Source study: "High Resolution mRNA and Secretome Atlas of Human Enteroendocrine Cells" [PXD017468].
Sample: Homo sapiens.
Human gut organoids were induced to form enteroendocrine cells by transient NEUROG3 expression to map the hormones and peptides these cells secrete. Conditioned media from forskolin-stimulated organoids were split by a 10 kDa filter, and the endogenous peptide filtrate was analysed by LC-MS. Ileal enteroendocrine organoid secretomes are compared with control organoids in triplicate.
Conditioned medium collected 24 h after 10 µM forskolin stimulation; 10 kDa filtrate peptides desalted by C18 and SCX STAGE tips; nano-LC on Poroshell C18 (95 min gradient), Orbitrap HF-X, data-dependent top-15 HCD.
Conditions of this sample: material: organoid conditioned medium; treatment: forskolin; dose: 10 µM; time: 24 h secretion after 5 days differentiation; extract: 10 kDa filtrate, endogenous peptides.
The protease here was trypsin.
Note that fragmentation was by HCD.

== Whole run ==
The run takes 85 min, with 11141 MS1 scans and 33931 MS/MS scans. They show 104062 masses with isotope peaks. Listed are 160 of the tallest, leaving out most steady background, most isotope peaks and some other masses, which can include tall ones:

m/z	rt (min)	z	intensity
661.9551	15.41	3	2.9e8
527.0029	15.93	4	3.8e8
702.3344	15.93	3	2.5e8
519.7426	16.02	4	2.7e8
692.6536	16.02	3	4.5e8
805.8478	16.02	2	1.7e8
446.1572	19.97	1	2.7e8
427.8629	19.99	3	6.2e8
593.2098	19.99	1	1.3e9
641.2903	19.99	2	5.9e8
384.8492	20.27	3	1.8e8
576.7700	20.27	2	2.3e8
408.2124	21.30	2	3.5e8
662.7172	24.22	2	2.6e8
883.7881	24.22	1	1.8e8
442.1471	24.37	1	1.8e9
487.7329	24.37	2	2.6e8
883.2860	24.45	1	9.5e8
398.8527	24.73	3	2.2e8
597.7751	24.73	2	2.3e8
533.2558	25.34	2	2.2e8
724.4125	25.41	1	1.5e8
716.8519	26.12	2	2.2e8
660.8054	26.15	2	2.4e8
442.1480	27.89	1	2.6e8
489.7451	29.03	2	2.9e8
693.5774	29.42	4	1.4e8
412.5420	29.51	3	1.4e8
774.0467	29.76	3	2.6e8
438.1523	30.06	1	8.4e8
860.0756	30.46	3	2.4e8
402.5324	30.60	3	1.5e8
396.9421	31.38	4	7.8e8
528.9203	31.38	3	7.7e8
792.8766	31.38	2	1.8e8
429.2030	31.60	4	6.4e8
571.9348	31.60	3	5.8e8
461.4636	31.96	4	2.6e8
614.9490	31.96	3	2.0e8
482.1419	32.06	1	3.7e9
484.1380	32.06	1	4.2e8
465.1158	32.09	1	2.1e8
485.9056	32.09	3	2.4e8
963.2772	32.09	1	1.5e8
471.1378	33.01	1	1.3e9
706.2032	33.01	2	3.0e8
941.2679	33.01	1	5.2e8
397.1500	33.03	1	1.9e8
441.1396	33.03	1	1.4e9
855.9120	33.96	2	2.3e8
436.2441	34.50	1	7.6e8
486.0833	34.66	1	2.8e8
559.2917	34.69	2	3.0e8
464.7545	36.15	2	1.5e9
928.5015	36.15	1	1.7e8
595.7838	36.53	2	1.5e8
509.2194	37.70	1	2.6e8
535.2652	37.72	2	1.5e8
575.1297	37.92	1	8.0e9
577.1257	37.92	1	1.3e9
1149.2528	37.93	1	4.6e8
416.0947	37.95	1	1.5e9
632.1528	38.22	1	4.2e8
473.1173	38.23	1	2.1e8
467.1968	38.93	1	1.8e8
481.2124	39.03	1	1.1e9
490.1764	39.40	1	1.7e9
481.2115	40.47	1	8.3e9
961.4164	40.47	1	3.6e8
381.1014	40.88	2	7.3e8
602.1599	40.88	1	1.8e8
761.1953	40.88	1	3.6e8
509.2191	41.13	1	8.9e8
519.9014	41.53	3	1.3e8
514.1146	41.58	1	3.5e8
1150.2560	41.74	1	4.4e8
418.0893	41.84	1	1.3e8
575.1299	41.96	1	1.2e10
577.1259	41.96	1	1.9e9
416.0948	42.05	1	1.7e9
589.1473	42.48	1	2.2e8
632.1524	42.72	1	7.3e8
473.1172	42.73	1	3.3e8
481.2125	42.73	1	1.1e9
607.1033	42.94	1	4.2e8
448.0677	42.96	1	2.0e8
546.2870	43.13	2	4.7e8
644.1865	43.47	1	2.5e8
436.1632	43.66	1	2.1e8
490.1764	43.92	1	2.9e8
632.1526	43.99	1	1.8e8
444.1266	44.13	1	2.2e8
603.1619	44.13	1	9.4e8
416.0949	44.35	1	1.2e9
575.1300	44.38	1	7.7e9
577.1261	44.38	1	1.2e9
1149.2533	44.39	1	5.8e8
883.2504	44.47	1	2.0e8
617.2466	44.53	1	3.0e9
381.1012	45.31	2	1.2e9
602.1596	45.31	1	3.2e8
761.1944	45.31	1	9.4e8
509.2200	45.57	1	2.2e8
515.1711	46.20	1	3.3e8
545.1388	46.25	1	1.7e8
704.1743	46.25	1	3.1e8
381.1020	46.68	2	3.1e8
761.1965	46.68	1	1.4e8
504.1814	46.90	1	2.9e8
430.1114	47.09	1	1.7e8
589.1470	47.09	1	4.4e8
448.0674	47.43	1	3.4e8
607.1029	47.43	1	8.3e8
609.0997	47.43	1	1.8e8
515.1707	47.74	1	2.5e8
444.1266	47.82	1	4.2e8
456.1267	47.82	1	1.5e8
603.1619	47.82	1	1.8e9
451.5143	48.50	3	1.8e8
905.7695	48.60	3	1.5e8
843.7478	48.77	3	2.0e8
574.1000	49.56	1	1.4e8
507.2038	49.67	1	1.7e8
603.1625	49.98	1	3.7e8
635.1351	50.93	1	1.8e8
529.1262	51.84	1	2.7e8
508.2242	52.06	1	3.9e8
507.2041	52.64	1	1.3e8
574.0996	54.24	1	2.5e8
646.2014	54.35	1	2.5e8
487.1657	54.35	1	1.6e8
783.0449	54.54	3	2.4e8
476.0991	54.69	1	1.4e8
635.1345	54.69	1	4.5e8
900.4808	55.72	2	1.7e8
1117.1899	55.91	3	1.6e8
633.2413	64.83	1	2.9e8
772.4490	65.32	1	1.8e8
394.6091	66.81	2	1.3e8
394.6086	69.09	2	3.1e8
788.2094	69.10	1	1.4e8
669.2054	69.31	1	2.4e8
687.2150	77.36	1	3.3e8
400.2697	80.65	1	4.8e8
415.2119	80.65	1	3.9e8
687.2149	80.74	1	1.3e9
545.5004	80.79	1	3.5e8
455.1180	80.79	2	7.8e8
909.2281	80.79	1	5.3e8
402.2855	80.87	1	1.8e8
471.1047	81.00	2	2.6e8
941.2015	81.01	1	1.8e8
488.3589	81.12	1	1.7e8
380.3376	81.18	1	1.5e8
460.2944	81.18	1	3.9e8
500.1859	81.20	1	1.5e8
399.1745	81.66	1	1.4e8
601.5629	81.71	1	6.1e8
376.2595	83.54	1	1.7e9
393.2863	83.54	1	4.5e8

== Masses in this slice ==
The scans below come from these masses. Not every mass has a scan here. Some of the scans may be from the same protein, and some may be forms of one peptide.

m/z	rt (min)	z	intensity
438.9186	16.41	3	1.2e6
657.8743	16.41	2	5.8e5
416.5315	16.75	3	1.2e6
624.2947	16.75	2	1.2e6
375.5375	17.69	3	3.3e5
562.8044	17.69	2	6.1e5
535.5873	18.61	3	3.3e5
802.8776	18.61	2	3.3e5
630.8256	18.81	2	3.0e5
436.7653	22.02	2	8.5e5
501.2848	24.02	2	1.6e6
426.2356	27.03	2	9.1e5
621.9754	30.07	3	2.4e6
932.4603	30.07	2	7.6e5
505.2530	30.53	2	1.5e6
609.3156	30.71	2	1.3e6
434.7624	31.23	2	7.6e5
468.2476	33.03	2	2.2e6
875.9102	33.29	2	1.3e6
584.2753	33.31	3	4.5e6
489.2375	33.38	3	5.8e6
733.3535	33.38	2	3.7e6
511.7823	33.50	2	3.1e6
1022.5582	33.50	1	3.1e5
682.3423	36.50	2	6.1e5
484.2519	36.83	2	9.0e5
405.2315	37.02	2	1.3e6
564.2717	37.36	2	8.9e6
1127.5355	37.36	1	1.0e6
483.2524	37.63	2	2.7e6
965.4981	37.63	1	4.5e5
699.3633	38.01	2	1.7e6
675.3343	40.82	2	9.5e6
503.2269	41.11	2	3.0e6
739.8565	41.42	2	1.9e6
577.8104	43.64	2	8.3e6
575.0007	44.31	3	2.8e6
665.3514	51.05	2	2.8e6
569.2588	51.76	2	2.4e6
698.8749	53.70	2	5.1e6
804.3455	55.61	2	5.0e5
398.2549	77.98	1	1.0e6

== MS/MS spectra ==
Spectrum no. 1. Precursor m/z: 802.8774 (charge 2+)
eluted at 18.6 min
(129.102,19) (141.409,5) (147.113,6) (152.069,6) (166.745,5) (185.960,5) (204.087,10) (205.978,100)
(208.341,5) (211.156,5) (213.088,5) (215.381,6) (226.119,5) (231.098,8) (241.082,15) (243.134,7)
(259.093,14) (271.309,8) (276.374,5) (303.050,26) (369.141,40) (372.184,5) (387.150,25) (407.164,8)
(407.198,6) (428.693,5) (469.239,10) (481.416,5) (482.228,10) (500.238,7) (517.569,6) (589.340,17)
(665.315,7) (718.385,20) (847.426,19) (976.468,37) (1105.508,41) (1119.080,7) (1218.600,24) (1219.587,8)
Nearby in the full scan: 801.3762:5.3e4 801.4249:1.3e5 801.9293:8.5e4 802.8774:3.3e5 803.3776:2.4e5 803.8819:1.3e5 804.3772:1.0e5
Matched peaks:
* 129.102 = y1-H2O+
* 147.113 = y1+
* 231.098 = a2+
* 241.082 = b2-H2O+
* 243.134 = internal LE
* 259.093 = b2+
* 369.141 = b3-H2O+
* 387.150 = b3+
* 482.228 = b4-H2O+
* 500.238 = b4+
* 589.340 = y5+
* 665.315 = y11-NH3++
* 718.385 = y6+
* 847.426 = y7+
* 976.468 = y8+
* 1105.508 = y9+
* 1218.600 = y10+
Assignment: EEQLEEEESARQK
Confidence: confident, 99%
Source protein: Myosin-9 (MYH9, P35579)

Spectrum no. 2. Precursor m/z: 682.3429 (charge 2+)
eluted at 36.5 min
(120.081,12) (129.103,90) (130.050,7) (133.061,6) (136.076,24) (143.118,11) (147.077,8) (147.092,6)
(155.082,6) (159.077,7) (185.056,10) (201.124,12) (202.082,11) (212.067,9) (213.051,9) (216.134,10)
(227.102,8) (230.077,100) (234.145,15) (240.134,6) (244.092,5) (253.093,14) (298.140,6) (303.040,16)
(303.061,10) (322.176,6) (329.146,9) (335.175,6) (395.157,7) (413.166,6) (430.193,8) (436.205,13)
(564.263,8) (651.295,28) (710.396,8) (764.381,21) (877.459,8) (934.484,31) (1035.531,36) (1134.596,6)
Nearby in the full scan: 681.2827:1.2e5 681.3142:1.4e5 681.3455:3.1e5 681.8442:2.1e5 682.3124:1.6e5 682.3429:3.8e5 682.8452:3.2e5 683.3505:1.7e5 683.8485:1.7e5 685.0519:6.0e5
Matched peaks:
* 129.103 = y1-H2O+
* 159.077 = internal TG
* 201.124 = internal VT
* 202.082 = a2+
* 212.067 = b2-H2O+
* 213.051 = b2-NH3+
* 216.134 = y2-H2O+
* 230.077 = b2+
* 234.145 = y2+
* 329.146 = b3+
* 413.166 = b4-NH3+
* 430.193 = b4+
* 436.205 = y4+
* 564.263 = y5+
* 651.295 = y6+
* 764.381 = y7+
* 877.459 = y8+
* 934.484 = y9+
* 1035.531 = y10+
* 1134.596 = y11+
Assignment: DNVTGLLSQSDSK
Confidence: confident, 99%
Source protein: Myosin-9 (MYH9, P35579)

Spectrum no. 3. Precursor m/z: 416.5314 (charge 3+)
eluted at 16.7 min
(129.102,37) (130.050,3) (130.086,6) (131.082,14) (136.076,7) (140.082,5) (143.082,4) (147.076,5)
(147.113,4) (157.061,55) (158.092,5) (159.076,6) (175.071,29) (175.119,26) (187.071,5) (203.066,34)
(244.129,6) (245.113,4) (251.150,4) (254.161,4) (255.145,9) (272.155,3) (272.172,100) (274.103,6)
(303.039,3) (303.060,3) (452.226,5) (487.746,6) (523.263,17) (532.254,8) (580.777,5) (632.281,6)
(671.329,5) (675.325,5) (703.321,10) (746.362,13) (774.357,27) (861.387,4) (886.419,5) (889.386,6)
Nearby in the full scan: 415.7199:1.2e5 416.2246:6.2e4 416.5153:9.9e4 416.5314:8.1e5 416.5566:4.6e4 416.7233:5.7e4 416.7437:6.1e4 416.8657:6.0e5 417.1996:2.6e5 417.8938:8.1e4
Matched peaks:
* 131.082 = internal AS-CO
* 143.082 = internal AA
* 158.092 = y1-NH3+
* 159.076 = internal AS
* 175.071 = a2+
* 175.119 = y1+
* 187.071 = internal DA
* 203.066 = b2+
* 254.161 = y2-H2O+
* 255.145 = y2-NH3+
* 272.172 = y2+
* 274.103 = b3+
* 452.226 = y7++
* 487.746 = y8++
* 523.263 = y9++
* 532.254 = y4+
* 580.777 = y10++
* 671.329 = y5-NH3+
* 886.419 = y7-NH3+
Assignment: SDAASQRMEPR
Confidence: confident, 99%
Source protein: HLA class I histocompatibility antigen, A alpha chain (HLA-A, P04439)

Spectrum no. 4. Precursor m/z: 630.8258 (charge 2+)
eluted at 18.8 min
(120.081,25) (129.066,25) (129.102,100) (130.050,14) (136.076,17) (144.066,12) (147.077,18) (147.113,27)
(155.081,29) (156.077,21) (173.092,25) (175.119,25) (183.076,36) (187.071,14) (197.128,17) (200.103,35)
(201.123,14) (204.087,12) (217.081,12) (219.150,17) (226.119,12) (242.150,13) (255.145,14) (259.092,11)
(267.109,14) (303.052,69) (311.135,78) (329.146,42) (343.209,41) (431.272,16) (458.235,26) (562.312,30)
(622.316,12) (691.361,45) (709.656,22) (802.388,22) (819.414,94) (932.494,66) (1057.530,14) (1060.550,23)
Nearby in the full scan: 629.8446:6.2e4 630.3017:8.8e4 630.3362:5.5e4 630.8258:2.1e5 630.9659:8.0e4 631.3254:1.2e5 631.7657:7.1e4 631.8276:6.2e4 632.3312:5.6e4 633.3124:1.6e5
Matched peaks:
* 129.102 = y1-H2O+
* 147.113 = y1+
* 173.092 = a2+
* 183.076 = b2-H2O+
* 200.103 = internal AQ
* 242.150 = internal QI
* 311.135 = b3-H2O+
* 329.146 = b3+
* 431.272 = y3+
* 458.235 = y7-NH3++
* 562.312 = y4+
* 622.316 = prec-NH3++
* 691.361 = y5+
* 802.388 = y6-NH3+
* 819.414 = y6+
* 932.494 = y7+
* 1060.550 = y8+
Assignment: EAQIQEMRQK
Confidence: confident, 99%
Source protein: Myosin-9 (MYH9, P35579)

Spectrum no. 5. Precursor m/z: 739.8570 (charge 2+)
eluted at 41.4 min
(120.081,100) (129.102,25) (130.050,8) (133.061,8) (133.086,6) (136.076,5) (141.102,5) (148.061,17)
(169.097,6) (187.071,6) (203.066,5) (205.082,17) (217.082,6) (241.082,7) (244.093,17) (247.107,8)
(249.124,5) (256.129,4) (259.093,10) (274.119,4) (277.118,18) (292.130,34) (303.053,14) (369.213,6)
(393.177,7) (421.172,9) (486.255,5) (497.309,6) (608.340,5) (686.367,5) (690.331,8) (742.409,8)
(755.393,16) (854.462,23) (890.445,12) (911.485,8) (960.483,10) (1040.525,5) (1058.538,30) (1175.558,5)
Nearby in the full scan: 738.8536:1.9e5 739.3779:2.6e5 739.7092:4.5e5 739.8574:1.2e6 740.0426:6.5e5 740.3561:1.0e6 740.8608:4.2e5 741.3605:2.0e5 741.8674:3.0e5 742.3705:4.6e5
Matched peaks:
* 120.081 = F immonium
* 130.050 = y1-H2O+
* 141.102 = internal PA-CO
* 148.061 = y1+
* 169.097 = internal PA
* 187.071 = y2-H2O+
* 205.082 = y2+
* 241.082 = internal EE-H2O
* 249.124 = internal FE-CO
* 256.129 = internal PAS
* 259.093 = internal EE
* 274.119 = b3-H2O+
* 277.118 = internal FE
* 292.130 = b3+
* 369.213 = internal PASL
* 393.177 = a4+
* 421.172 = b4+
* 486.255 = internal KEEV
* 497.309 = internal PASLK
* 690.331 = y6+
* 890.445 = y8+
* 1040.525 = y10-H2O+
* 1058.538 = y10+
* 1175.558 = b11+
Assignment: SGFEPASLKEEVGE
Confidence: confident, 99%
Source protein: Myosin-9 (MYH9, P35579)

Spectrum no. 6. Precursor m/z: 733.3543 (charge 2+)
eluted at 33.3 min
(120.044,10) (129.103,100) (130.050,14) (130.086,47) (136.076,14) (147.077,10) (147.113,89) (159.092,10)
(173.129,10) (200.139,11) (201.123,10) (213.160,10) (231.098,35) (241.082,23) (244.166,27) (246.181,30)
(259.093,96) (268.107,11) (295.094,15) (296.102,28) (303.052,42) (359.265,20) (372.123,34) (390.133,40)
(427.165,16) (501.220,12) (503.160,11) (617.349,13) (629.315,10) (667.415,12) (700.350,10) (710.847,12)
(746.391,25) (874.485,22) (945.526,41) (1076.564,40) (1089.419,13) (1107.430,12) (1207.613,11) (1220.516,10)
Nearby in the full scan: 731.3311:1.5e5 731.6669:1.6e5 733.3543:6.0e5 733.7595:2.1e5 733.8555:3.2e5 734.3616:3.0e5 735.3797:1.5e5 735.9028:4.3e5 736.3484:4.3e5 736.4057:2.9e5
Matched peaks:
* 129.103 = y1-H2O+
* 130.086 = y1-NH3+
* 147.113 = y1+
* 200.139 = internal AK
* 213.160 = internal LV
* 231.098 = a2+
* 241.082 = b2-H2O+
* 246.181 = y2+
* 259.093 = b2+
* 359.265 = y3+
* 372.123 = b3-H2O+
* 390.133 = b3+
* 501.220 = internal EEEL
* 503.160 = b4-H2O+
* 617.349 = y5+
* 746.391 = y6+
* 874.485 = y7+
* 945.526 = y8+
* 1076.564 = y9+
* 1089.419 = b9-H2O+
* 1107.430 = b9+
* 1207.613 = y10+
* 1220.516 = b10+
Assignment: EEMMAKEEELVK
Confidence: confident, 99%
Source protein: Myosin-9 (MYH9, P35579)

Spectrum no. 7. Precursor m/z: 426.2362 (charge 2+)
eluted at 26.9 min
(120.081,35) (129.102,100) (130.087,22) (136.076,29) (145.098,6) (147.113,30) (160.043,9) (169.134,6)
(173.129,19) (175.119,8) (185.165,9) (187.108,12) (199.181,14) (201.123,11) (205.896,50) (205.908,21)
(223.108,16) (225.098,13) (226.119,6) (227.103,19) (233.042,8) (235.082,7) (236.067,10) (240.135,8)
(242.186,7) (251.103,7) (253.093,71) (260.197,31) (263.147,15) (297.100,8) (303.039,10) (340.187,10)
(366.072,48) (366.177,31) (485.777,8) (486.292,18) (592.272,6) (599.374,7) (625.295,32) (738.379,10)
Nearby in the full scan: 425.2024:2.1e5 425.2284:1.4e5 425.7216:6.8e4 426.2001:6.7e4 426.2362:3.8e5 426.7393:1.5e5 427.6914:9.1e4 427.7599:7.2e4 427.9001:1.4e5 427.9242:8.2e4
Matched peaks:
* 129.102 = y1-H2O+
* 130.087 = y1-NH3+
* 147.113 = y1+
* 225.098 = a2+
* 235.082 = b2-H2O+
* 242.186 = y2-H2O+
* 253.093 = b2+
* 260.197 = y2+
* 340.187 = internal LPE
* 366.177 = b3+
* 486.292 = y4+
* 592.272 = b5+
* 599.374 = y5+
Assignment: DHLPELK
Confidence: probable, 95%
Source protein: Glycogen phosphorylase, brain form (PYGB, P11216)

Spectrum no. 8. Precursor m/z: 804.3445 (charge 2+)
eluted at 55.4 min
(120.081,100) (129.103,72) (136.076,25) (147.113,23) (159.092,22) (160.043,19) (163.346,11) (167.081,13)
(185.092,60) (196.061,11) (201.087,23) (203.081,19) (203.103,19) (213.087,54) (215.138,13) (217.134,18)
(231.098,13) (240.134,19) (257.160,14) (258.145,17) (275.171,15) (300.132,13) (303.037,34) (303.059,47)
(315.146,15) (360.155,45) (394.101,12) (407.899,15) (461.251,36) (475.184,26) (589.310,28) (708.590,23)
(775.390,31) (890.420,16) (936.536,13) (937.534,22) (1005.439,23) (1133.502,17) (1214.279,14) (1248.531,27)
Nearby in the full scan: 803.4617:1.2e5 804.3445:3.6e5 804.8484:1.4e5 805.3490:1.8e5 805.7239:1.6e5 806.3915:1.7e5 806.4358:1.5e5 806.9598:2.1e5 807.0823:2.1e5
Matched peaks:
* 120.081 = F immonium
* 129.103 = y1-H2O+
* 147.113 = y1+
* 159.092 = W immonium
* 185.092 = a2+
* 213.087 = b2+
* 257.160 = y2-H2O+
* 258.145 = y2-NH3+
* 275.171 = y2+
* 315.146 = internal WQ
* 360.155 = b3+
* 461.251 = y3+
* 475.184 = b4+
* 589.310 = y5+
* 775.390 = y6+
* 890.420 = y7+
* 1005.439 = y8+
* 1133.502 = y9+
* 1248.531 = y10+
Assignment: DPFDQDDWGAWQK
Confidence: confident, 99%
Source protein: Alpha-enolase (ENO1, P06733)

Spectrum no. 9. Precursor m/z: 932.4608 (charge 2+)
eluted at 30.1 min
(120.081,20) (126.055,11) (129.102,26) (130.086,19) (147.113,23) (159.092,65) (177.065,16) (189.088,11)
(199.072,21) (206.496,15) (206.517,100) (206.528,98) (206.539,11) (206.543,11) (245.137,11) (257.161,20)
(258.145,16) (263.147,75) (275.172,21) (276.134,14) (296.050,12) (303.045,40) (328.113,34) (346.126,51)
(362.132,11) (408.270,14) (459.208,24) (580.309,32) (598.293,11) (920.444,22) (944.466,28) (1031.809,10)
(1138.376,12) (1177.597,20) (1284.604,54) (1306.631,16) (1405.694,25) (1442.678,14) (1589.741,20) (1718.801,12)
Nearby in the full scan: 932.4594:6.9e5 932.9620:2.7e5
Matched peaks:
* 120.081 = F immonium
* 129.102 = y1-H2O+
* 130.086 = y1-NH3+
* 147.113 = y1+
* 189.088 = a2+
* 199.072 = b2-H2O+
* 257.161 = y2-H2O+
* 258.145 = y2-NH3+
* 275.172 = y2+
* 276.134 = internal FQ
* 328.113 = b3-H2O+
* 346.126 = b3+
* 459.208 = b4+
* 580.309 = y5+
* 920.444 = y9+
* 944.466 = b8+
* 1177.597 = y11+
* 1284.604 = b12+
* 1306.631 = y12+
* 1405.694 = y13+
* 1442.678 = b14+
* 1589.741 = b15+
Assignment: DTELVETRPAGDGTFQK
Confidence: confident, 99%
Source protein: HLA class I histocompatibility antigen, A alpha chain (HLA-A, P04439) (or a close relative)

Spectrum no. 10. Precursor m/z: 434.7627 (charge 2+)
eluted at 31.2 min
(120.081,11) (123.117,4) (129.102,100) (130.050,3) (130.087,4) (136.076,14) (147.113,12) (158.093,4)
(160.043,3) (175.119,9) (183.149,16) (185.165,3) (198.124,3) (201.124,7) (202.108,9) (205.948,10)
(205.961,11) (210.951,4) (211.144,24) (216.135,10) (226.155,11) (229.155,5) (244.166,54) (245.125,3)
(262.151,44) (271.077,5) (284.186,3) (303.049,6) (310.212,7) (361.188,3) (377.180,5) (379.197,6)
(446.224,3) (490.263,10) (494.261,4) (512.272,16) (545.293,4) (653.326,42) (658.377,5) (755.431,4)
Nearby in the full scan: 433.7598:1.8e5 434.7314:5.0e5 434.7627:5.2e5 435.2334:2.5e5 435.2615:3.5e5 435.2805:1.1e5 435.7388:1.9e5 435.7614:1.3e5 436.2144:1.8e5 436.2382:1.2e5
Matched peaks:
* 129.102 = y1-H2O+
* 130.087 = y1-NH3+
* 147.113 = y1+
* 183.149 = a2+
* 211.144 = b2+
* 226.155 = y2-H2O+
* 244.166 = y2+
* 310.212 = internal PLV
* 446.224 = y4+
* 512.272 = internal PLVSD
* 545.293 = y5+
* 658.377 = y6+
* 755.431 = y7+
Assignment: IPLVSDPK
Confidence: confident, 99%
Source protein: Peroxiredoxin-1 (PRDX1, Q06830)

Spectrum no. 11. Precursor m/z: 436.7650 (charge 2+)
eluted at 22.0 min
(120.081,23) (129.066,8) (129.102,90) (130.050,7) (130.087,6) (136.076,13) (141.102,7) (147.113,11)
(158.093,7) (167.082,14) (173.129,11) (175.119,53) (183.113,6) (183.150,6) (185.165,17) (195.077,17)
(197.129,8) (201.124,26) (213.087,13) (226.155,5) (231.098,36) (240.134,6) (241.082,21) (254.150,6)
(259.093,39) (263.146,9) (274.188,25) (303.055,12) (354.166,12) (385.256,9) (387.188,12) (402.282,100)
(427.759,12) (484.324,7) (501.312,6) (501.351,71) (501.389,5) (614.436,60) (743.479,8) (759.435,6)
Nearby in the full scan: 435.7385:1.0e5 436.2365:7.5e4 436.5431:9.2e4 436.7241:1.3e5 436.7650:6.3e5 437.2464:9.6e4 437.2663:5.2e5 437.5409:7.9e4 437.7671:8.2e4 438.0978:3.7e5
Matched peaks:
* 158.093 = y1-NH3+
* 175.119 = y1+
* 231.098 = a2+
* 241.082 = b2-H2O+
* 259.093 = b2+
* 274.188 = y2+
* 354.166 = b3-H2O+
* 385.256 = y3-NH3+
* 402.282 = y3+
* 427.759 = prec-H2O++
* 484.324 = y4-NH3+
* 501.351 = y4+
* 614.436 = y5+
* 743.479 = y6+
Assignment: EELVKVR
Confidence: confident, 99%
Source protein: Myosin-9 (MYH9, P35579)

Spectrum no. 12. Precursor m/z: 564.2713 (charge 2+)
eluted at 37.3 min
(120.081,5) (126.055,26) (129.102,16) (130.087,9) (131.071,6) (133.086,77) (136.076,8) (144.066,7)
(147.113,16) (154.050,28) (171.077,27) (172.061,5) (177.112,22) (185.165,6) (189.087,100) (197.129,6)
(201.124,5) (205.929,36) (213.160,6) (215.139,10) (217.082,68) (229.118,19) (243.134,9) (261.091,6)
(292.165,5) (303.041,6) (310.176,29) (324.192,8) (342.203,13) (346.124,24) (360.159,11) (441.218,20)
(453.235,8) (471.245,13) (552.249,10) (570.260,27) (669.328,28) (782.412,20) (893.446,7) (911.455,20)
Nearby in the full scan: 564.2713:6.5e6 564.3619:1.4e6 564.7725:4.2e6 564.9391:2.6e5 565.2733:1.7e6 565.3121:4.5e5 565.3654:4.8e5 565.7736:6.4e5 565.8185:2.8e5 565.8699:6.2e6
Matched peaks:
* 129.102 = y1-H2O+
* 130.087 = y1-NH3+
* 136.076 = Y immonium
* 147.113 = y1+
* 185.165 = internal IV-CO
* 189.087 = a2+
* 201.124 = internal VE-CO
* 213.160 = internal IV
* 215.139 = internal EI-CO
* 217.082 = b2+
* 229.118 = internal VE
* 243.134 = internal EI
* 261.091 = internal EM
* 292.165 = y2-H2O+
* 310.176 = y2+
* 324.192 = internal EIV-H2O
* 342.203 = internal EIV
* 346.124 = b3+
* 360.159 = internal VEM
* 441.218 = y3+
* 471.245 = internal EEIV
* 552.249 = y4-H2O+
* 570.260 = y4+
* 669.328 = y5+
* 782.412 = y6+
* 893.446 = y7-H2O+
* 911.455 = y7+
Assignment: SEEIVEMYK
Confidence: confident, 99%
Source protein: Myosin-9 (MYH9, P35579)

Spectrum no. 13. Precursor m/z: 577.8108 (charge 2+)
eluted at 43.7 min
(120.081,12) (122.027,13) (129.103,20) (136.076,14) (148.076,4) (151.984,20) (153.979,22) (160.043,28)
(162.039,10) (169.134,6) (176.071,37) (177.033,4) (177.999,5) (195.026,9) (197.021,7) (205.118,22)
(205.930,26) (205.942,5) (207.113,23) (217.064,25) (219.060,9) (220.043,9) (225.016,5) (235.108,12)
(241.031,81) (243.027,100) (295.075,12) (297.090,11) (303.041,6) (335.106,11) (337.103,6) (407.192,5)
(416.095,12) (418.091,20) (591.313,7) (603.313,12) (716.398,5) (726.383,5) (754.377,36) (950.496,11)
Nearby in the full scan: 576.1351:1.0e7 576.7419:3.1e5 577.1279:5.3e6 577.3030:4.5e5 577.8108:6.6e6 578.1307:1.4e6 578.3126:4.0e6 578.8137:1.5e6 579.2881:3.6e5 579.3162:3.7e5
Matched peaks:
* 120.081 = F immonium
* 136.076 = Y immonium
* 205.118 = y2+
* 207.113 = a2+
* 235.108 = b2+
* 407.192 = internal KDY
* 591.313 = b5+
* 726.383 = a6+
* 754.377 = b6+
* 950.496 = b8+
Assignment: SFIKDYPVVS
Confidence: likely, 70%
Source protein: Alpha-enolase (ENO1, P06733), if the peptide is right

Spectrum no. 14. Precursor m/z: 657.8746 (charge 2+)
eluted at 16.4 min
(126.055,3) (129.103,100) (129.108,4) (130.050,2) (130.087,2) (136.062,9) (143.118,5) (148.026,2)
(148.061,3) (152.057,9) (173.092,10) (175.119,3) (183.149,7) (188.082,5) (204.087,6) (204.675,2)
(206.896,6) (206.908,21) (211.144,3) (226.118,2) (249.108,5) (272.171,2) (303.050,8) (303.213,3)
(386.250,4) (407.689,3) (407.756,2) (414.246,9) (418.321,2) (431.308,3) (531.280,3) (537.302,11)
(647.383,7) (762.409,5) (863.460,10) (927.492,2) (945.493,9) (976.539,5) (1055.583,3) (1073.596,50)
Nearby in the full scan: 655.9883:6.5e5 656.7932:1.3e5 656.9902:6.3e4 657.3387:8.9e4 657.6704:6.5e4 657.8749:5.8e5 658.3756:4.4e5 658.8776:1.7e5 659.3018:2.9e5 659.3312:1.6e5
Matched peaks:
* 129.103 = y1-H2O+
* 130.087 = y1-NH3+
* 303.213 = y2+
* 414.246 = internal EKR
* 431.308 = y3+
* 537.302 = y9++
* 647.383 = y5+
* 762.409 = y6+
* 863.460 = y7+
* 976.539 = y8+
* 1055.583 = y9-H2O+
* 1073.596 = y9+
Assignment: [Acetyl]-AKPLTDSEKRK
Confidence: confident, 98%
Source protein: Glycogen phosphorylase, brain form (PYGB, P11216)

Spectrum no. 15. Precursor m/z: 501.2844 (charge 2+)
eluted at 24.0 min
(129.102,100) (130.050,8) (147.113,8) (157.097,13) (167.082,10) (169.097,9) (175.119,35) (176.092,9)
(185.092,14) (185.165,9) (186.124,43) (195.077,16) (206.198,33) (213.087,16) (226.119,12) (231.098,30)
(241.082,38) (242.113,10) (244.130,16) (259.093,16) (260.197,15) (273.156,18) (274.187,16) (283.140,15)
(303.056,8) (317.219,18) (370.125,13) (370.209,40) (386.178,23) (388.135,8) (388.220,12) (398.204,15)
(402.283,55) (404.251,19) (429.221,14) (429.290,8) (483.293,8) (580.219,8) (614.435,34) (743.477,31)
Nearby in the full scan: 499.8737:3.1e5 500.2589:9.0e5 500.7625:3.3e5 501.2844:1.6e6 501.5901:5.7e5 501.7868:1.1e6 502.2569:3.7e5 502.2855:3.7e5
Relative to scan 11, this peptide measures about 129.04 Da heavier. Recurring here: scan 11's b2+, y1+, y2+, y3+, y5+ and y6+.
Matched peaks:
* 175.119 = y1+
* 231.098 = a2+
* 241.082 = b2-H2O+
* 259.093 = b2+
* 274.187 = y2+
* 370.125 = b3-H2O+
* 388.135 = b3+
* 402.283 = y3+
* 614.435 = y5+
* 743.477 = y6+
Assignment: EEELVKVR
Confidence: confident, 98%
Source protein: Myosin-9 (MYH9, P35579)

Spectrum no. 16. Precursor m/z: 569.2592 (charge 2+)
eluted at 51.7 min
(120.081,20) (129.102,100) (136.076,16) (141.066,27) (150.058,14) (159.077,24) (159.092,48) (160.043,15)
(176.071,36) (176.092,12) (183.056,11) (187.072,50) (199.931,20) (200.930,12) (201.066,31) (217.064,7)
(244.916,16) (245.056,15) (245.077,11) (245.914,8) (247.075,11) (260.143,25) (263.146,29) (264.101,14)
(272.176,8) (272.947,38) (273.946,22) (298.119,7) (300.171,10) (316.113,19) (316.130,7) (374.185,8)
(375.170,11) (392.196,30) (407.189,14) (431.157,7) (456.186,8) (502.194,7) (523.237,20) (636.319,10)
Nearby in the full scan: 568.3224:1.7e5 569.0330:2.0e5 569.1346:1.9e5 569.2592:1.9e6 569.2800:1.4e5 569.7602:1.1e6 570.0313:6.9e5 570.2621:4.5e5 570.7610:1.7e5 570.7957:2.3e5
Matched peaks:
* 150.058 = y1+
* 159.077 = a2+
* 159.092 = W immonium
* 187.072 = b2+
* 247.075 = y2-NH3+
* 264.101 = y2+
* 316.113 = b3+
* 374.185 = y3-H2O+
* 375.170 = y3-NH3+
* 392.196 = y3+
* 431.157 = internal DEW
* 502.194 = b4+
* 523.237 = y4+
* 636.319 = y5+
Assignment: ADEWLMKNM
Confidence: confident, 99%
Source protein: Myosin-9 (MYH9, P35579) (or a close relative)

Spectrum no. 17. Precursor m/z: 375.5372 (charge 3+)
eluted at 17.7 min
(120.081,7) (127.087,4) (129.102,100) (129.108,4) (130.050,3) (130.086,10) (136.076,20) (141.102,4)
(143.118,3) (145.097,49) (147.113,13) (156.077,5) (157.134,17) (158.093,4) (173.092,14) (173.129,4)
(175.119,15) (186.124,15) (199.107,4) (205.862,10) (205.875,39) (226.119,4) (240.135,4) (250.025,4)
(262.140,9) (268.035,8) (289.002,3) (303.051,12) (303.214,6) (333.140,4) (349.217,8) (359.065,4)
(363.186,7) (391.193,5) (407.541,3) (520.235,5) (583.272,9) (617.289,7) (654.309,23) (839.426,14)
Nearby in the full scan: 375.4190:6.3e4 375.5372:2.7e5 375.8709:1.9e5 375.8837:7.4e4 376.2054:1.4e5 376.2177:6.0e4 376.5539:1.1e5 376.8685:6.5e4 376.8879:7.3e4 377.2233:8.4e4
Matched peaks:
* 129.102 = y1-H2O+
* 130.086 = y1-NH3+
* 136.076 = Y immonium
* 145.097 = a2+
* 147.113 = y1+
* 173.092 = b2+
* 262.140 = y2+
* 363.186 = y3+
* 583.272 = y5+
* 654.309 = y6+
* 839.426 = y8+
Assignment: TAIGKAGYTDK
Confidence: confident, 99%
Source protein: Alpha-enolase (ENO1, P06733)

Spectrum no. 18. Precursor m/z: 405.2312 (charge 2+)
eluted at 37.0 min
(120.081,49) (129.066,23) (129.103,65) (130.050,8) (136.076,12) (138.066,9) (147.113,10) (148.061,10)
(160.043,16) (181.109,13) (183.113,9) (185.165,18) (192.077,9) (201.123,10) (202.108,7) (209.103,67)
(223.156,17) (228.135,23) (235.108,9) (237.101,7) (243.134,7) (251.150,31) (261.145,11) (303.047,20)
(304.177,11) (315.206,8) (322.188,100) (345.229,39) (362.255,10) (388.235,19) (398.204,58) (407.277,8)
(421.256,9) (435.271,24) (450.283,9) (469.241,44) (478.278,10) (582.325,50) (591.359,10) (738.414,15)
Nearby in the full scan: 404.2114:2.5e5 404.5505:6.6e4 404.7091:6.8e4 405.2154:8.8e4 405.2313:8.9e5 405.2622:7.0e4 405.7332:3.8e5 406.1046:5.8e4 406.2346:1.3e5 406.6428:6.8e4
Matched peaks:
* 129.066 = b2+
* 130.050 = y1-H2O+
* 148.061 = y1+
* 228.135 = b3+
* 243.134 = y2-H2O+
* 261.145 = y2+
* 322.188 = internal LAH
* 398.204 = y3+
* 421.256 = internal VLAH
* 435.271 = internal LAHL
* 469.241 = y4+
* 582.325 = y5+
* 738.414 = y7+
Assignment: AGVLAHLE
Confidence: confident, 99%
Source protein: Myosin-9 (MYH9, P35579) (or a close relative)

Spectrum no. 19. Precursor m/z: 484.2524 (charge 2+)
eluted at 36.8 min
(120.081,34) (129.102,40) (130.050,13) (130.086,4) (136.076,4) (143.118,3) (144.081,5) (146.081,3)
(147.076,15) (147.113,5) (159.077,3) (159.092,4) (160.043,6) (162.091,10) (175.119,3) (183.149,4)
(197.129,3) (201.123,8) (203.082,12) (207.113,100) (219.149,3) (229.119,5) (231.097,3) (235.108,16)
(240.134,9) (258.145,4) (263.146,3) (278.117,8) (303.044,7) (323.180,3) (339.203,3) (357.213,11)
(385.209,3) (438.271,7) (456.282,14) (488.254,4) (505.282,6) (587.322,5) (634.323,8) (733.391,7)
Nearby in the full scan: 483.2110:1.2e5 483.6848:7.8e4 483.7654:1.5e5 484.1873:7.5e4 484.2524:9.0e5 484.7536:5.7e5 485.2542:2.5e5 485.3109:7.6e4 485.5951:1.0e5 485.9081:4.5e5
Matched peaks:
* 120.081 = F immonium
* 130.050 = y1-NH3+
* 147.076 = y1+
* 201.123 = internal VE-CO
* 207.113 = a2+
* 229.119 = internal VE
* 235.108 = b2+
* 240.134 = internal EK-H2O
* 258.145 = internal EK
* 278.117 = y2+
* 339.203 = internal VEK-H2O
* 357.213 = internal VEK
* 456.282 = internal VEKV
* 488.254 = y4-NH3+
* 505.282 = y4+
* 634.323 = y5+
* 733.391 = y6+
Assignment: SFVEKVMQ
Confidence: confident, 99%
Source protein: Myosin-9 (MYH9, P35579)

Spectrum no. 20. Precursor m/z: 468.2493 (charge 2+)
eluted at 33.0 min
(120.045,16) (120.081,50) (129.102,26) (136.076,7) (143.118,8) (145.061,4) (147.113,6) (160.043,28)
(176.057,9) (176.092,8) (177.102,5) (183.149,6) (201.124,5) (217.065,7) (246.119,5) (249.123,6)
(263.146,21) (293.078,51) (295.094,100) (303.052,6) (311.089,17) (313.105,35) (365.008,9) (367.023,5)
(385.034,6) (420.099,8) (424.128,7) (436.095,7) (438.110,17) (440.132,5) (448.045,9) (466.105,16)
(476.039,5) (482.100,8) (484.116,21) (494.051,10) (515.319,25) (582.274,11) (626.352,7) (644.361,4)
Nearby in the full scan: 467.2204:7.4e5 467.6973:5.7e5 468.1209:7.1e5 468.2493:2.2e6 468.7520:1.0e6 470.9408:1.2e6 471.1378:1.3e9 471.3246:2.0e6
Matched peaks:
* 120.081 = F immonium
* 129.102 = y1-H2O+
* 145.061 = b2+
* 147.113 = y1+
* 201.124 = y4-NH3++
* 515.319 = y5+
* 626.352 = y6-H2O+
* 644.361 = y6+
Assignment: SGFEPASLK
Confidence: confident, 99%
Source protein: Myosin-9 (MYH9, P35579)

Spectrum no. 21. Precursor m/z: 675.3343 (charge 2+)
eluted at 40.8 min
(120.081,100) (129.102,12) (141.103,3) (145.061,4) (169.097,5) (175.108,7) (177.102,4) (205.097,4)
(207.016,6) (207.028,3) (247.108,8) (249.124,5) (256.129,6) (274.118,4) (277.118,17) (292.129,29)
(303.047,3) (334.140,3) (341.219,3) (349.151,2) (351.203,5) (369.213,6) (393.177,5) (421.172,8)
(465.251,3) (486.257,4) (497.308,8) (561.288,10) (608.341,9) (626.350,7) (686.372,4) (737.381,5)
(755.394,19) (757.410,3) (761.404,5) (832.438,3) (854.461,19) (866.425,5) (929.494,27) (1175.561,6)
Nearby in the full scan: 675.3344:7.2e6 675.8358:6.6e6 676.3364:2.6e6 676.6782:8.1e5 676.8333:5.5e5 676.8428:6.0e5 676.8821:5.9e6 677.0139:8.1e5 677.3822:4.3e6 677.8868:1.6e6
Against scan 5, this peptide measures about 129.05 Da lighter. Shared peaks include that scan's b3+, b4+ and b11+. Shifted by that mass: scan 5's y6+ to 561.288 (y5+ here), y8+ to 761.404 (y7+ here), y10+ to 929.494 (y9+ here).
Matched peaks:
* 120.081 = F immonium
* 141.103 = internal PA-CO
* 145.061 = b2+
* 169.097 = internal PA
* 175.108 = y2+
* 177.102 = internal GF-CO
* 205.097 = internal GF
* 249.124 = internal FE-CO
* 256.129 = internal PAS
* 274.118 = b3-H2O+
* 277.118 = internal FE
* 292.129 = b3+
* 334.140 = internal GFE
* 369.213 = internal PASL
* 393.177 = a4+
* 421.172 = b4+
* 465.251 = y9++
* 486.257 = internal KEEV
* 497.308 = internal PASLK
* 561.288 = y5+
* 626.350 = internal PASLKE
* 761.404 = y7+
* 832.438 = y8+
* 929.494 = y9+
* 1175.561 = b11+
Assignment: SGFEPASLKEEVG
Confidence: confident, 99%
Source protein: Myosin-9 (MYH9, P35579)

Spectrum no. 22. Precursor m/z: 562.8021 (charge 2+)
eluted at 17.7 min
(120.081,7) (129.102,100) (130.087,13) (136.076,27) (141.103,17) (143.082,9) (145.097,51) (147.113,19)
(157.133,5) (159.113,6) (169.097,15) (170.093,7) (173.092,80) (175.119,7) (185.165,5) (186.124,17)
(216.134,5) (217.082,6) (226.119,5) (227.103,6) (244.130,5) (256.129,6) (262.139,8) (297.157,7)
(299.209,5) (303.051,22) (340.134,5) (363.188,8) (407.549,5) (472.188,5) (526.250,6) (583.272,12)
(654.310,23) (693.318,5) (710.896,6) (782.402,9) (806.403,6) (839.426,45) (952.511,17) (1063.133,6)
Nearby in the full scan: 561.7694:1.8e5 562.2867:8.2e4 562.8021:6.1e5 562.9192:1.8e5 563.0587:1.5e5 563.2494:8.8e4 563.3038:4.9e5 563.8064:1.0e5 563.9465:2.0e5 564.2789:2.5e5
The same neutral mass as scan 17, at another charge and at about the same time. Shared peaks include that scan's b2+, y1+, y2+, y3+, y5+, y6+ and y8+.
Matched peaks:
* 129.102 = y1-H2O+
* 130.087 = y1-NH3+
* 136.076 = Y immonium
* 145.097 = a2+
* 147.113 = y1+
* 173.092 = b2+
* 186.124 = internal GK
* 217.082 = internal TD
* 244.130 = y2-H2O+
* 262.139 = y2+
* 299.209 = internal IGK
* 363.188 = y3+
* 526.250 = y4+
* 583.272 = y5+
* 654.310 = y6+
* 782.402 = y7+
* 839.426 = y8+
* 952.511 = y9+
Assignment: TAIGKAGYTDK
Confidence: confident, 99%
Source protein: Alpha-enolase (ENO1, P06733)

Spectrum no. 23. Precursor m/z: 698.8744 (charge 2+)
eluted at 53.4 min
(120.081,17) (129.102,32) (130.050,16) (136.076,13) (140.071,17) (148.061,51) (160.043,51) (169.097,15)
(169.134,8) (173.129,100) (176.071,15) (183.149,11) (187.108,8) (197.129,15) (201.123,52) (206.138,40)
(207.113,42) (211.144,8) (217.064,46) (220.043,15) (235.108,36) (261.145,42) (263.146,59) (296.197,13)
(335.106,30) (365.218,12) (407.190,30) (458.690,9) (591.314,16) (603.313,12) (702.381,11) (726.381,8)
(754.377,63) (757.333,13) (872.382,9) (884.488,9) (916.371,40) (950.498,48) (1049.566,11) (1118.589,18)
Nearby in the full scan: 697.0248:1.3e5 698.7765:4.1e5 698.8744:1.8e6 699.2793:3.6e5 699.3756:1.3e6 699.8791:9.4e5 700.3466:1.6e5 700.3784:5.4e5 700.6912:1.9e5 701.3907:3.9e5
Matched peaks:
* 120.081 = F immonium
* 130.050 = y1-H2O+
* 136.076 = Y immonium
* 148.061 = y1+
* 207.113 = a2+
* 235.108 = b2+
* 261.145 = y2+
* 296.197 = internal PVV
* 407.190 = internal KDY
* 591.314 = b5+
* 726.381 = a6+
* 754.377 = b6+
* 950.498 = b8+
* 1049.566 = b9+
* 1118.589 = b10-H2O+
Assignment: SFIKDYPVVSIE
Confidence: confident, 99%
Source protein: Alpha-enolase (ENO1, P06733)

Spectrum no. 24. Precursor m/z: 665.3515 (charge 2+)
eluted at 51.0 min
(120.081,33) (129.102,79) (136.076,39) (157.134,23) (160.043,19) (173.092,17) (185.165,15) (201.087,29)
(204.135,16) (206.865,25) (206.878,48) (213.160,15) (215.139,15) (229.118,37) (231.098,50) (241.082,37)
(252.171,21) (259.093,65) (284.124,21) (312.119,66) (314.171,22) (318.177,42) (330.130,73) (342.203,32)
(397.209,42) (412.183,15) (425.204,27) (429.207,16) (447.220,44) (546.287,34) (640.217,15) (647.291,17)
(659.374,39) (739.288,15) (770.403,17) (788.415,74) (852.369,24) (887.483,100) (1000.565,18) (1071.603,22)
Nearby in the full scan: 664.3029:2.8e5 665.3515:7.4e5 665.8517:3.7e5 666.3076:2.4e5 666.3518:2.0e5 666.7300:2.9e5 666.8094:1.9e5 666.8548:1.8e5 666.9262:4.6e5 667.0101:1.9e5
Matched peaks:
* 129.102 = y1-H2O+
* 173.092 = internal EA-CO
* 185.165 = internal IV-CO
* 201.087 = internal EA
* 204.135 = y2+
* 213.160 = internal IV
* 229.118 = internal VE
* 231.098 = a2+
* 241.082 = b2-H2O+
* 259.093 = b2+
* 312.119 = b3-H2O+
* 314.171 = internal EAI
* 318.177 = y3+
* 330.130 = b3+
* 342.203 = internal IVE
* 425.204 = b4-H2O+
* 429.207 = y4-H2O+
* 447.220 = y4+
* 546.287 = y5+
* 659.374 = y6+
* 770.403 = y7-H2O+
* 788.415 = y7+
* 887.483 = y8+
* 1000.565 = y9+
* 1071.603 = y10+
Assignment: EEAIVELVENGK
Confidence: confident, 99%
Source protein: Myosin-9 (MYH9, P35579)

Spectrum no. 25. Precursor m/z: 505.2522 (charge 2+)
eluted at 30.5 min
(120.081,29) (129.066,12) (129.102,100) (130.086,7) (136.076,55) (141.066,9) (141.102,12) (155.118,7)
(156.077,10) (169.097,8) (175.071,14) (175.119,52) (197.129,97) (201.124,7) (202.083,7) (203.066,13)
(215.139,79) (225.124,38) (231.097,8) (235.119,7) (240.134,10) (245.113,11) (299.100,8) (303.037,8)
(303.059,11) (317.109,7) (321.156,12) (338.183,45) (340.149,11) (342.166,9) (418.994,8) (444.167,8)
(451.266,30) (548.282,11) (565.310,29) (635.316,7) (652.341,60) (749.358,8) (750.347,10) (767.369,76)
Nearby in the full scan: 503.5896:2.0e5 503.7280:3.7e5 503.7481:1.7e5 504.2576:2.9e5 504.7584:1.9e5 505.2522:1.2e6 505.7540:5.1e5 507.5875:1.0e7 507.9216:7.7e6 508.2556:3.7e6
Matched peaks:
* 136.076 = Y immonium
* 175.071 = internal DS-CO
* 175.119 = y1+
* 202.083 = internal SN
* 203.066 = internal DS
* 215.139 = a2+
* 225.124 = b2-H2O+
* 299.100 = internal DSN-H2O
* 317.109 = internal DSN
* 321.156 = y2-NH3+
* 338.183 = y2+
* 340.149 = b3-H2O+
* 451.266 = y3+
* 548.282 = y4-NH3+
* 565.310 = y4+
* 635.316 = y5-NH3+
* 652.341 = y5+
* 749.358 = y6-H2O+
* 750.347 = y6-NH3+
* 767.369 = y6+
Assignment: ELDSNLYR
Confidence: confident, 99%
Source protein: Myosin-9 (MYH9, P35579)

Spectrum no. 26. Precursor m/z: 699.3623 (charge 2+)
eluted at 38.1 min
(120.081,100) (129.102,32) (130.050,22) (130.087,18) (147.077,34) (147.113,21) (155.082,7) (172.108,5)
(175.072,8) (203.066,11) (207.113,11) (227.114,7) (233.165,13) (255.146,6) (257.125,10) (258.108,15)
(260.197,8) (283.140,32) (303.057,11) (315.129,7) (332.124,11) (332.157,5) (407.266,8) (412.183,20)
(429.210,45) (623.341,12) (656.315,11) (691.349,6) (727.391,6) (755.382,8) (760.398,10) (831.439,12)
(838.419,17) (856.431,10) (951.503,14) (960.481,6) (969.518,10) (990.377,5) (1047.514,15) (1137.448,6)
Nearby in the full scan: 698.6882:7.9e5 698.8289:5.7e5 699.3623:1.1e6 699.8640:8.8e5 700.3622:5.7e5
Matched peaks:
* 120.081 = F immonium
* 130.050 = y1-NH3+
* 147.077 = y1+
* 155.082 = internal PG
* 233.165 = a2+
* 257.125 = y2-H2O+
* 258.108 = y2-NH3+
* 283.140 = internal PGQ
* 315.129 = y3-NH3+
* 332.157 = y3+
* 412.183 = y4-NH3+
* 429.210 = y4+
* 656.315 = b6+
* 727.391 = a7+
* 755.382 = b7+
* 838.419 = b8-H2O+
* 856.431 = b8+
* 951.503 = b9-H2O+
* 969.518 = b9+
Assignment: FLSNGHVTIPGQQ
Confidence: confident, 99%
Source protein: Myosin-9 (MYH9, P35579)

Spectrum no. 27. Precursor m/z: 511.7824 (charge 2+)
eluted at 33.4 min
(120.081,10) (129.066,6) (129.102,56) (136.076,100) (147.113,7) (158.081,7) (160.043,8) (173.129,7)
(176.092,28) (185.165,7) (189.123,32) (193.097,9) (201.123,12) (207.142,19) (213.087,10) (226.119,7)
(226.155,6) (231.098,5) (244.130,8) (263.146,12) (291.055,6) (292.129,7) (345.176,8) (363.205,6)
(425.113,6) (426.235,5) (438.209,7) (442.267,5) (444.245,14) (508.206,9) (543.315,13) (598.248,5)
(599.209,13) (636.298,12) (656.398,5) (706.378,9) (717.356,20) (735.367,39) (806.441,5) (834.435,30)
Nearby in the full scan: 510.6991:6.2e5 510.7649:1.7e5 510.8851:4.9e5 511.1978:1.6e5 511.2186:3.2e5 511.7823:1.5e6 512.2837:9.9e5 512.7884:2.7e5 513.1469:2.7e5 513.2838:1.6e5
Matched peaks:
* 129.066 = b2+
* 136.076 = Y immonium
* 189.123 = y2+
* 244.130 = internal DK
* 292.129 = b3+
* 345.176 = internal TDK
* 442.267 = internal DKVV
* 444.245 = internal TDKV
* 508.206 = b5+
* 636.298 = b6+
* 717.356 = b7-H2O+
* 735.367 = b7+
* 806.441 = a8+
* 834.435 = b8+
Assignment: AGYTDKVVIG
Confidence: confident, 99%
Source protein: Alpha-enolase (ENO1, P06733)

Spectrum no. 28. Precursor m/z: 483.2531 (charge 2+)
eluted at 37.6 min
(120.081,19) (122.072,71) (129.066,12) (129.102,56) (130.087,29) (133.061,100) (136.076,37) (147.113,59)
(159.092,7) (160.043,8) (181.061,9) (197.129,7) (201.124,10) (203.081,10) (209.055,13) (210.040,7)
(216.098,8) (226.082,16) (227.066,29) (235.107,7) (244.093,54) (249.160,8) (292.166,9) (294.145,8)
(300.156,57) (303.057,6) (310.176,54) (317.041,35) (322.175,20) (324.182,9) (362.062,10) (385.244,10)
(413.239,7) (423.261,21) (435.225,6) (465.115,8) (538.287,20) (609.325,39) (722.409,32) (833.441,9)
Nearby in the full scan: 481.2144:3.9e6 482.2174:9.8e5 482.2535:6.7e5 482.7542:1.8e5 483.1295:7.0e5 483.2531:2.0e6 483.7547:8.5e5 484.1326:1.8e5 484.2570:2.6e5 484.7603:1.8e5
Matched peaks:
* 129.102 = y1-H2O+
* 130.087 = y1-NH3+
* 136.076 = Y immonium
* 147.113 = y1+
* 216.098 = a2+
* 226.082 = b2-H2O+
* 227.066 = b2-NH3+
* 244.093 = b2+
* 292.166 = y2-H2O+
* 300.156 = internal LAD
* 310.176 = y2+
* 413.239 = internal LADL
* 423.261 = y3+
* 538.287 = y4+
* 609.325 = y5+
* 722.409 = y6+
* 833.441 = y7-NH3+
Assignment: DQLADLYK
Confidence: confident, 99%
Source protein: Alpha-enolase (ENO1, P06733)

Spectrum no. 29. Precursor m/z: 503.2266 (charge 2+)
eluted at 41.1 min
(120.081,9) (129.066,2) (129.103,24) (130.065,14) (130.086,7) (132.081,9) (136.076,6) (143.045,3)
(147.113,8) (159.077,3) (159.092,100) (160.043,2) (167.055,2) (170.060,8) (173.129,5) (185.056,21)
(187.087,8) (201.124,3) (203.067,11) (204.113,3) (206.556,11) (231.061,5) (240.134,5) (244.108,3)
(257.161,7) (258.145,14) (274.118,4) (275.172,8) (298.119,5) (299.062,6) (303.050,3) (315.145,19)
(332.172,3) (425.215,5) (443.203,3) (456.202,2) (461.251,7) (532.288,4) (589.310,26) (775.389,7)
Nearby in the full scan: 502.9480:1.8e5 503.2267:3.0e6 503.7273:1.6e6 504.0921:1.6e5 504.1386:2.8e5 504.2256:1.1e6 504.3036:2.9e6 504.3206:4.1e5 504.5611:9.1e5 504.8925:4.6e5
Against scan 8, this peptide measures about 602.24 Da lighter. The peaks in common include that scan's y1+, y2+, y3+, y5+ and y6+.
Matched peaks:
* 129.066 = internal GA
* 129.103 = y1-H2O+
* 130.086 = y1-NH3+
* 147.113 = y1+
* 159.092 = W immonium
* 203.067 = a2+
* 231.061 = b2+
* 244.108 = internal WG
* 257.161 = y2-H2O+
* 258.145 = y2-NH3+
* 275.172 = y2+
* 315.145 = internal WQ
* 443.203 = internal GAWQ
* 461.251 = y3+
* 532.288 = y4+
* 589.310 = y5+
* 775.389 = y6+
Assignment: DDWGAWQK
Confidence: confident, 99%
Source protein: Alpha-enolase (ENO1, P06733)

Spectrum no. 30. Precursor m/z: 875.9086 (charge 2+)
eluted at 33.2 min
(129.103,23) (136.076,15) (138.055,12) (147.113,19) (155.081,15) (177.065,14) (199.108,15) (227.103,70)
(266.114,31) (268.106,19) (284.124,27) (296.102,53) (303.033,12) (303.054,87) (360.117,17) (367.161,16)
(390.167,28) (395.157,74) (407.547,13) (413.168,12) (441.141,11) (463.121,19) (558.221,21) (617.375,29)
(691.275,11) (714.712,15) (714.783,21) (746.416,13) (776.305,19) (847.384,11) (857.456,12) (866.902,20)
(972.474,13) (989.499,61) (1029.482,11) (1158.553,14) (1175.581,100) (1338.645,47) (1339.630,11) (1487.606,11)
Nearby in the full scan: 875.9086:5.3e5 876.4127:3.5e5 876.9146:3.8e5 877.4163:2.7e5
Matched peaks:
* 129.103 = y1-H2O+
* 136.076 = Y immonium
* 147.113 = y1+
* 155.081 = internal GP
* 199.108 = internal PE-CO
* 227.103 = internal PE
* 266.114 = b3-H2O+
* 284.124 = b3+
* 390.167 = internal PEY
* 395.157 = b4-H2O+
* 413.168 = b4+
* 558.221 = b5-H2O+
* 617.375 = y5+
* 691.275 = internal PEYWD
* 746.416 = y6+
* 857.456 = y7-NH3+
* 866.902 = prec-H2O++
* 972.474 = y8-NH3+
* 989.499 = y8+
* 1158.553 = y9-NH3+
* 1175.581 = y9+
* 1338.645 = y10+
Assignment: EGPEYWDQETRNVK
Confidence: confident, 99%
Source protein: HLA class I histocompatibility antigen, A alpha chain (HLA-A, P04439)

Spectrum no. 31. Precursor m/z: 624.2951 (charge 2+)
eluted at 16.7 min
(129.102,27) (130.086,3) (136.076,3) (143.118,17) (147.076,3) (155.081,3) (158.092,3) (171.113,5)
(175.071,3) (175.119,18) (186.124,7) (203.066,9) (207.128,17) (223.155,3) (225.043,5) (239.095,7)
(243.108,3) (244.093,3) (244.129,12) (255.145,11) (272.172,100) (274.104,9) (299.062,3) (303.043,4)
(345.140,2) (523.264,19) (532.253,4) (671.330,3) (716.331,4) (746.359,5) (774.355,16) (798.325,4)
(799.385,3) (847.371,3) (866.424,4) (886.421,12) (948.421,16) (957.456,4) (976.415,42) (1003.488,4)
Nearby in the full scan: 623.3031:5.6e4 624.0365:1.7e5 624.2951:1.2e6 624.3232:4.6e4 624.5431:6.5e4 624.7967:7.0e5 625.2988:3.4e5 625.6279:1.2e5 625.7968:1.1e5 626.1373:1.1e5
Same neutral mass as scan 3, at another charge and at about the same time. Recurring here: that scan's b2+, b3+, y1+, y2+, y4+ and y9++.
Matched peaks:
* 158.092 = y1-NH3+
* 175.071 = a2+
* 175.119 = y1+
* 203.066 = b2+
* 255.145 = y2-NH3+
* 272.172 = y2+
* 274.104 = b3+
* 345.140 = b4+
* 523.264 = y9++
* 532.253 = y4+
* 671.330 = y5-NH3+
* 716.331 = b7+
* 799.385 = y6-NH3+
* 847.371 = b8+
* 886.421 = y7-NH3+
* 948.421 = a9+
* 957.456 = y8-NH3+
* 976.415 = b9+
Assignment: SDAASQRMEPR
Confidence: confident, 99%
Source protein: HLA class I histocompatibility antigen, A alpha chain (HLA-A, P04439)

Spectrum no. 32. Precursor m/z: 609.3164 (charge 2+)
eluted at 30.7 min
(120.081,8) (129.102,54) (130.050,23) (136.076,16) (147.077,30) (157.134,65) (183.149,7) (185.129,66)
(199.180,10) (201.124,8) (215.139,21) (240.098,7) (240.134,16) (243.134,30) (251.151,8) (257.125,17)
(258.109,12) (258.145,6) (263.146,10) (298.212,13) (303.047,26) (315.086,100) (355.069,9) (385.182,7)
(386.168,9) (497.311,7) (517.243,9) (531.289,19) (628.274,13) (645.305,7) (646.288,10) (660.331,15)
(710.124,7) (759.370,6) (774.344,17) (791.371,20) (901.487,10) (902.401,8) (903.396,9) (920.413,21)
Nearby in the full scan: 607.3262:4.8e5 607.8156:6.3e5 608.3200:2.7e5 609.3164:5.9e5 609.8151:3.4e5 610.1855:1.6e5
Matched peaks:
* 130.050 = y1-NH3+
* 147.077 = y1+
* 157.134 = a2+
* 185.129 = b2+
* 215.139 = internal IE-CO
* 240.134 = internal EK-H2O
* 243.134 = internal IE
* 257.125 = y2-H2O+
* 258.109 = y2-NH3+
* 258.145 = internal EK
* 298.212 = b3+
* 385.182 = y3-H2O+
* 386.168 = y3-NH3+
* 517.243 = internal MEKQ
* 531.289 = y4+
* 660.331 = y5+
* 774.344 = y6-NH3+
* 791.371 = y6+
* 902.401 = y7-H2O+
* 920.413 = y7+
Assignment: ALIEMEKQQQ
Confidence: confident, 99%
Source protein: Non-POU domain-containing octamer-binding protein (NONO, Q15233)

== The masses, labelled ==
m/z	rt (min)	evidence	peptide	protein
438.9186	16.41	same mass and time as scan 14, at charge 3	[Acetyl]-AKPLTDSEKRK	PYGB
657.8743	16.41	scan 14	[Acetyl]-AKPLTDSEKRK	PYGB
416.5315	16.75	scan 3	SDAASQRMEPR	HLA-A
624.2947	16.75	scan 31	SDAASQRMEPR	HLA-A
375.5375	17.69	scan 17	TAIGKAGYTDK	ENO1
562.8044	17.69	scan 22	TAIGKAGYTDK	ENO1
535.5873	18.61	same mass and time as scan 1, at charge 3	EEQLEEEESARQK	MYH9
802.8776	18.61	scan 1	EEQLEEEESARQK	MYH9
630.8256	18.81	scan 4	EAQIQEMRQK	MYH9
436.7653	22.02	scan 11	EELVKVR	MYH9
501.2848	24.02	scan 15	EEELVKVR	MYH9
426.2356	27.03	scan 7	DHLPELK	PYGB
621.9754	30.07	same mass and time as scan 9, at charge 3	DTELVETRPAGDGTFQK	HLA-A (or a close relative)
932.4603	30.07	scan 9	DTELVETRPAGDGTFQK	HLA-A (or a close relative)
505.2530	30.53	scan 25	ELDSNLYR	MYH9
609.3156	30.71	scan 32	ALIEMEKQQQ	NONO
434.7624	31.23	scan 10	IPLVSDPK	PRDX1
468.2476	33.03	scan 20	SGFEPASLK	MYH9
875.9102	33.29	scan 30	EGPEYWDQETRNVK	HLA-A
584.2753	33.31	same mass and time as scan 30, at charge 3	EGPEYWDQETRNVK	HLA-A
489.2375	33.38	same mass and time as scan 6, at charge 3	EEMMAKEEELVK	MYH9
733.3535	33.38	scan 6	EEMMAKEEELVK	MYH9
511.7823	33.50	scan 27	AGYTDKVVIG	ENO1
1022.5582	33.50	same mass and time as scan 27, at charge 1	AGYTDKVVIG	ENO1
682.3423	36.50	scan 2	DNVTGLLSQSDSK	MYH9
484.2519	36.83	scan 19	SFVEKVMQ	MYH9
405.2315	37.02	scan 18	AGVLAHLE	MYH9 (or a close relative)
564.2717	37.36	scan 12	SEEIVEMYK	MYH9
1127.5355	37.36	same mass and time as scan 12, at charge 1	SEEIVEMYK	MYH9
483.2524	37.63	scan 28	DQLADLYK	ENO1
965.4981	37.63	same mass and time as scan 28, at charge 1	DQLADLYK	ENO1
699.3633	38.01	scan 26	FLSNGHVTIPGQQ	MYH9
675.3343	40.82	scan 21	SGFEPASLKEEVG	MYH9
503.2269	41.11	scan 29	DDWGAWQK	ENO1
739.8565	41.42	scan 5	SGFEPASLKEEVGE	MYH9
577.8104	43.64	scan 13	SFIKDYPVVS (uncertain)	ENO1, if the peptide is right
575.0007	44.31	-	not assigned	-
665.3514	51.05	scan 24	EEAIVELVENGK	MYH9
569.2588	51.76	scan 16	ADEWLMKNM	MYH9 (or a close relative)
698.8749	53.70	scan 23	SFIKDYPVVSIE	ENO1
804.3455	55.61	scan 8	DPFDQDDWGAWQK	ENO1
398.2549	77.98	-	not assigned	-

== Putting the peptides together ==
- Scans 1, 2, 4, 5, 6, 11, 12, 15, 16, 18, 19, 20, 21, 24, 25 and 26: 16 peptides of Myosin-9 (MYH9, P35579). These scans cover residues 39-63, 131-139, 302-314, 541-548, 581-589, 748-755, 765-772, 845-858, 949-961, 1184-1193 and 1283-1295 of its 1960 residues. 2 of the peptides could also come from a close relative.
- Scans 3, 9, 30 and 31: 3 peptides of HLA class I histocompatibility antigen, A alpha chain (HLA-A, P04439). These scans cover residues 62-72, 79-92 and 251-267 of its 365 residues. 1 of the peptides could also come from a close relative.
- Scans 7 and 14: 2 peptides of Glycogen phosphorylase, brain form (PYGB, P11216). These scans cover residues 2-12 and 734-740 of its 843 residues.
- Scans 8, 17, 22, 23, 27, 28 and 29: 6 peptides of Alpha-enolase (ENO1, P06733). These scans cover residues 229-243 and 274-306 of its 434 residues. Scan 13 may belong here too.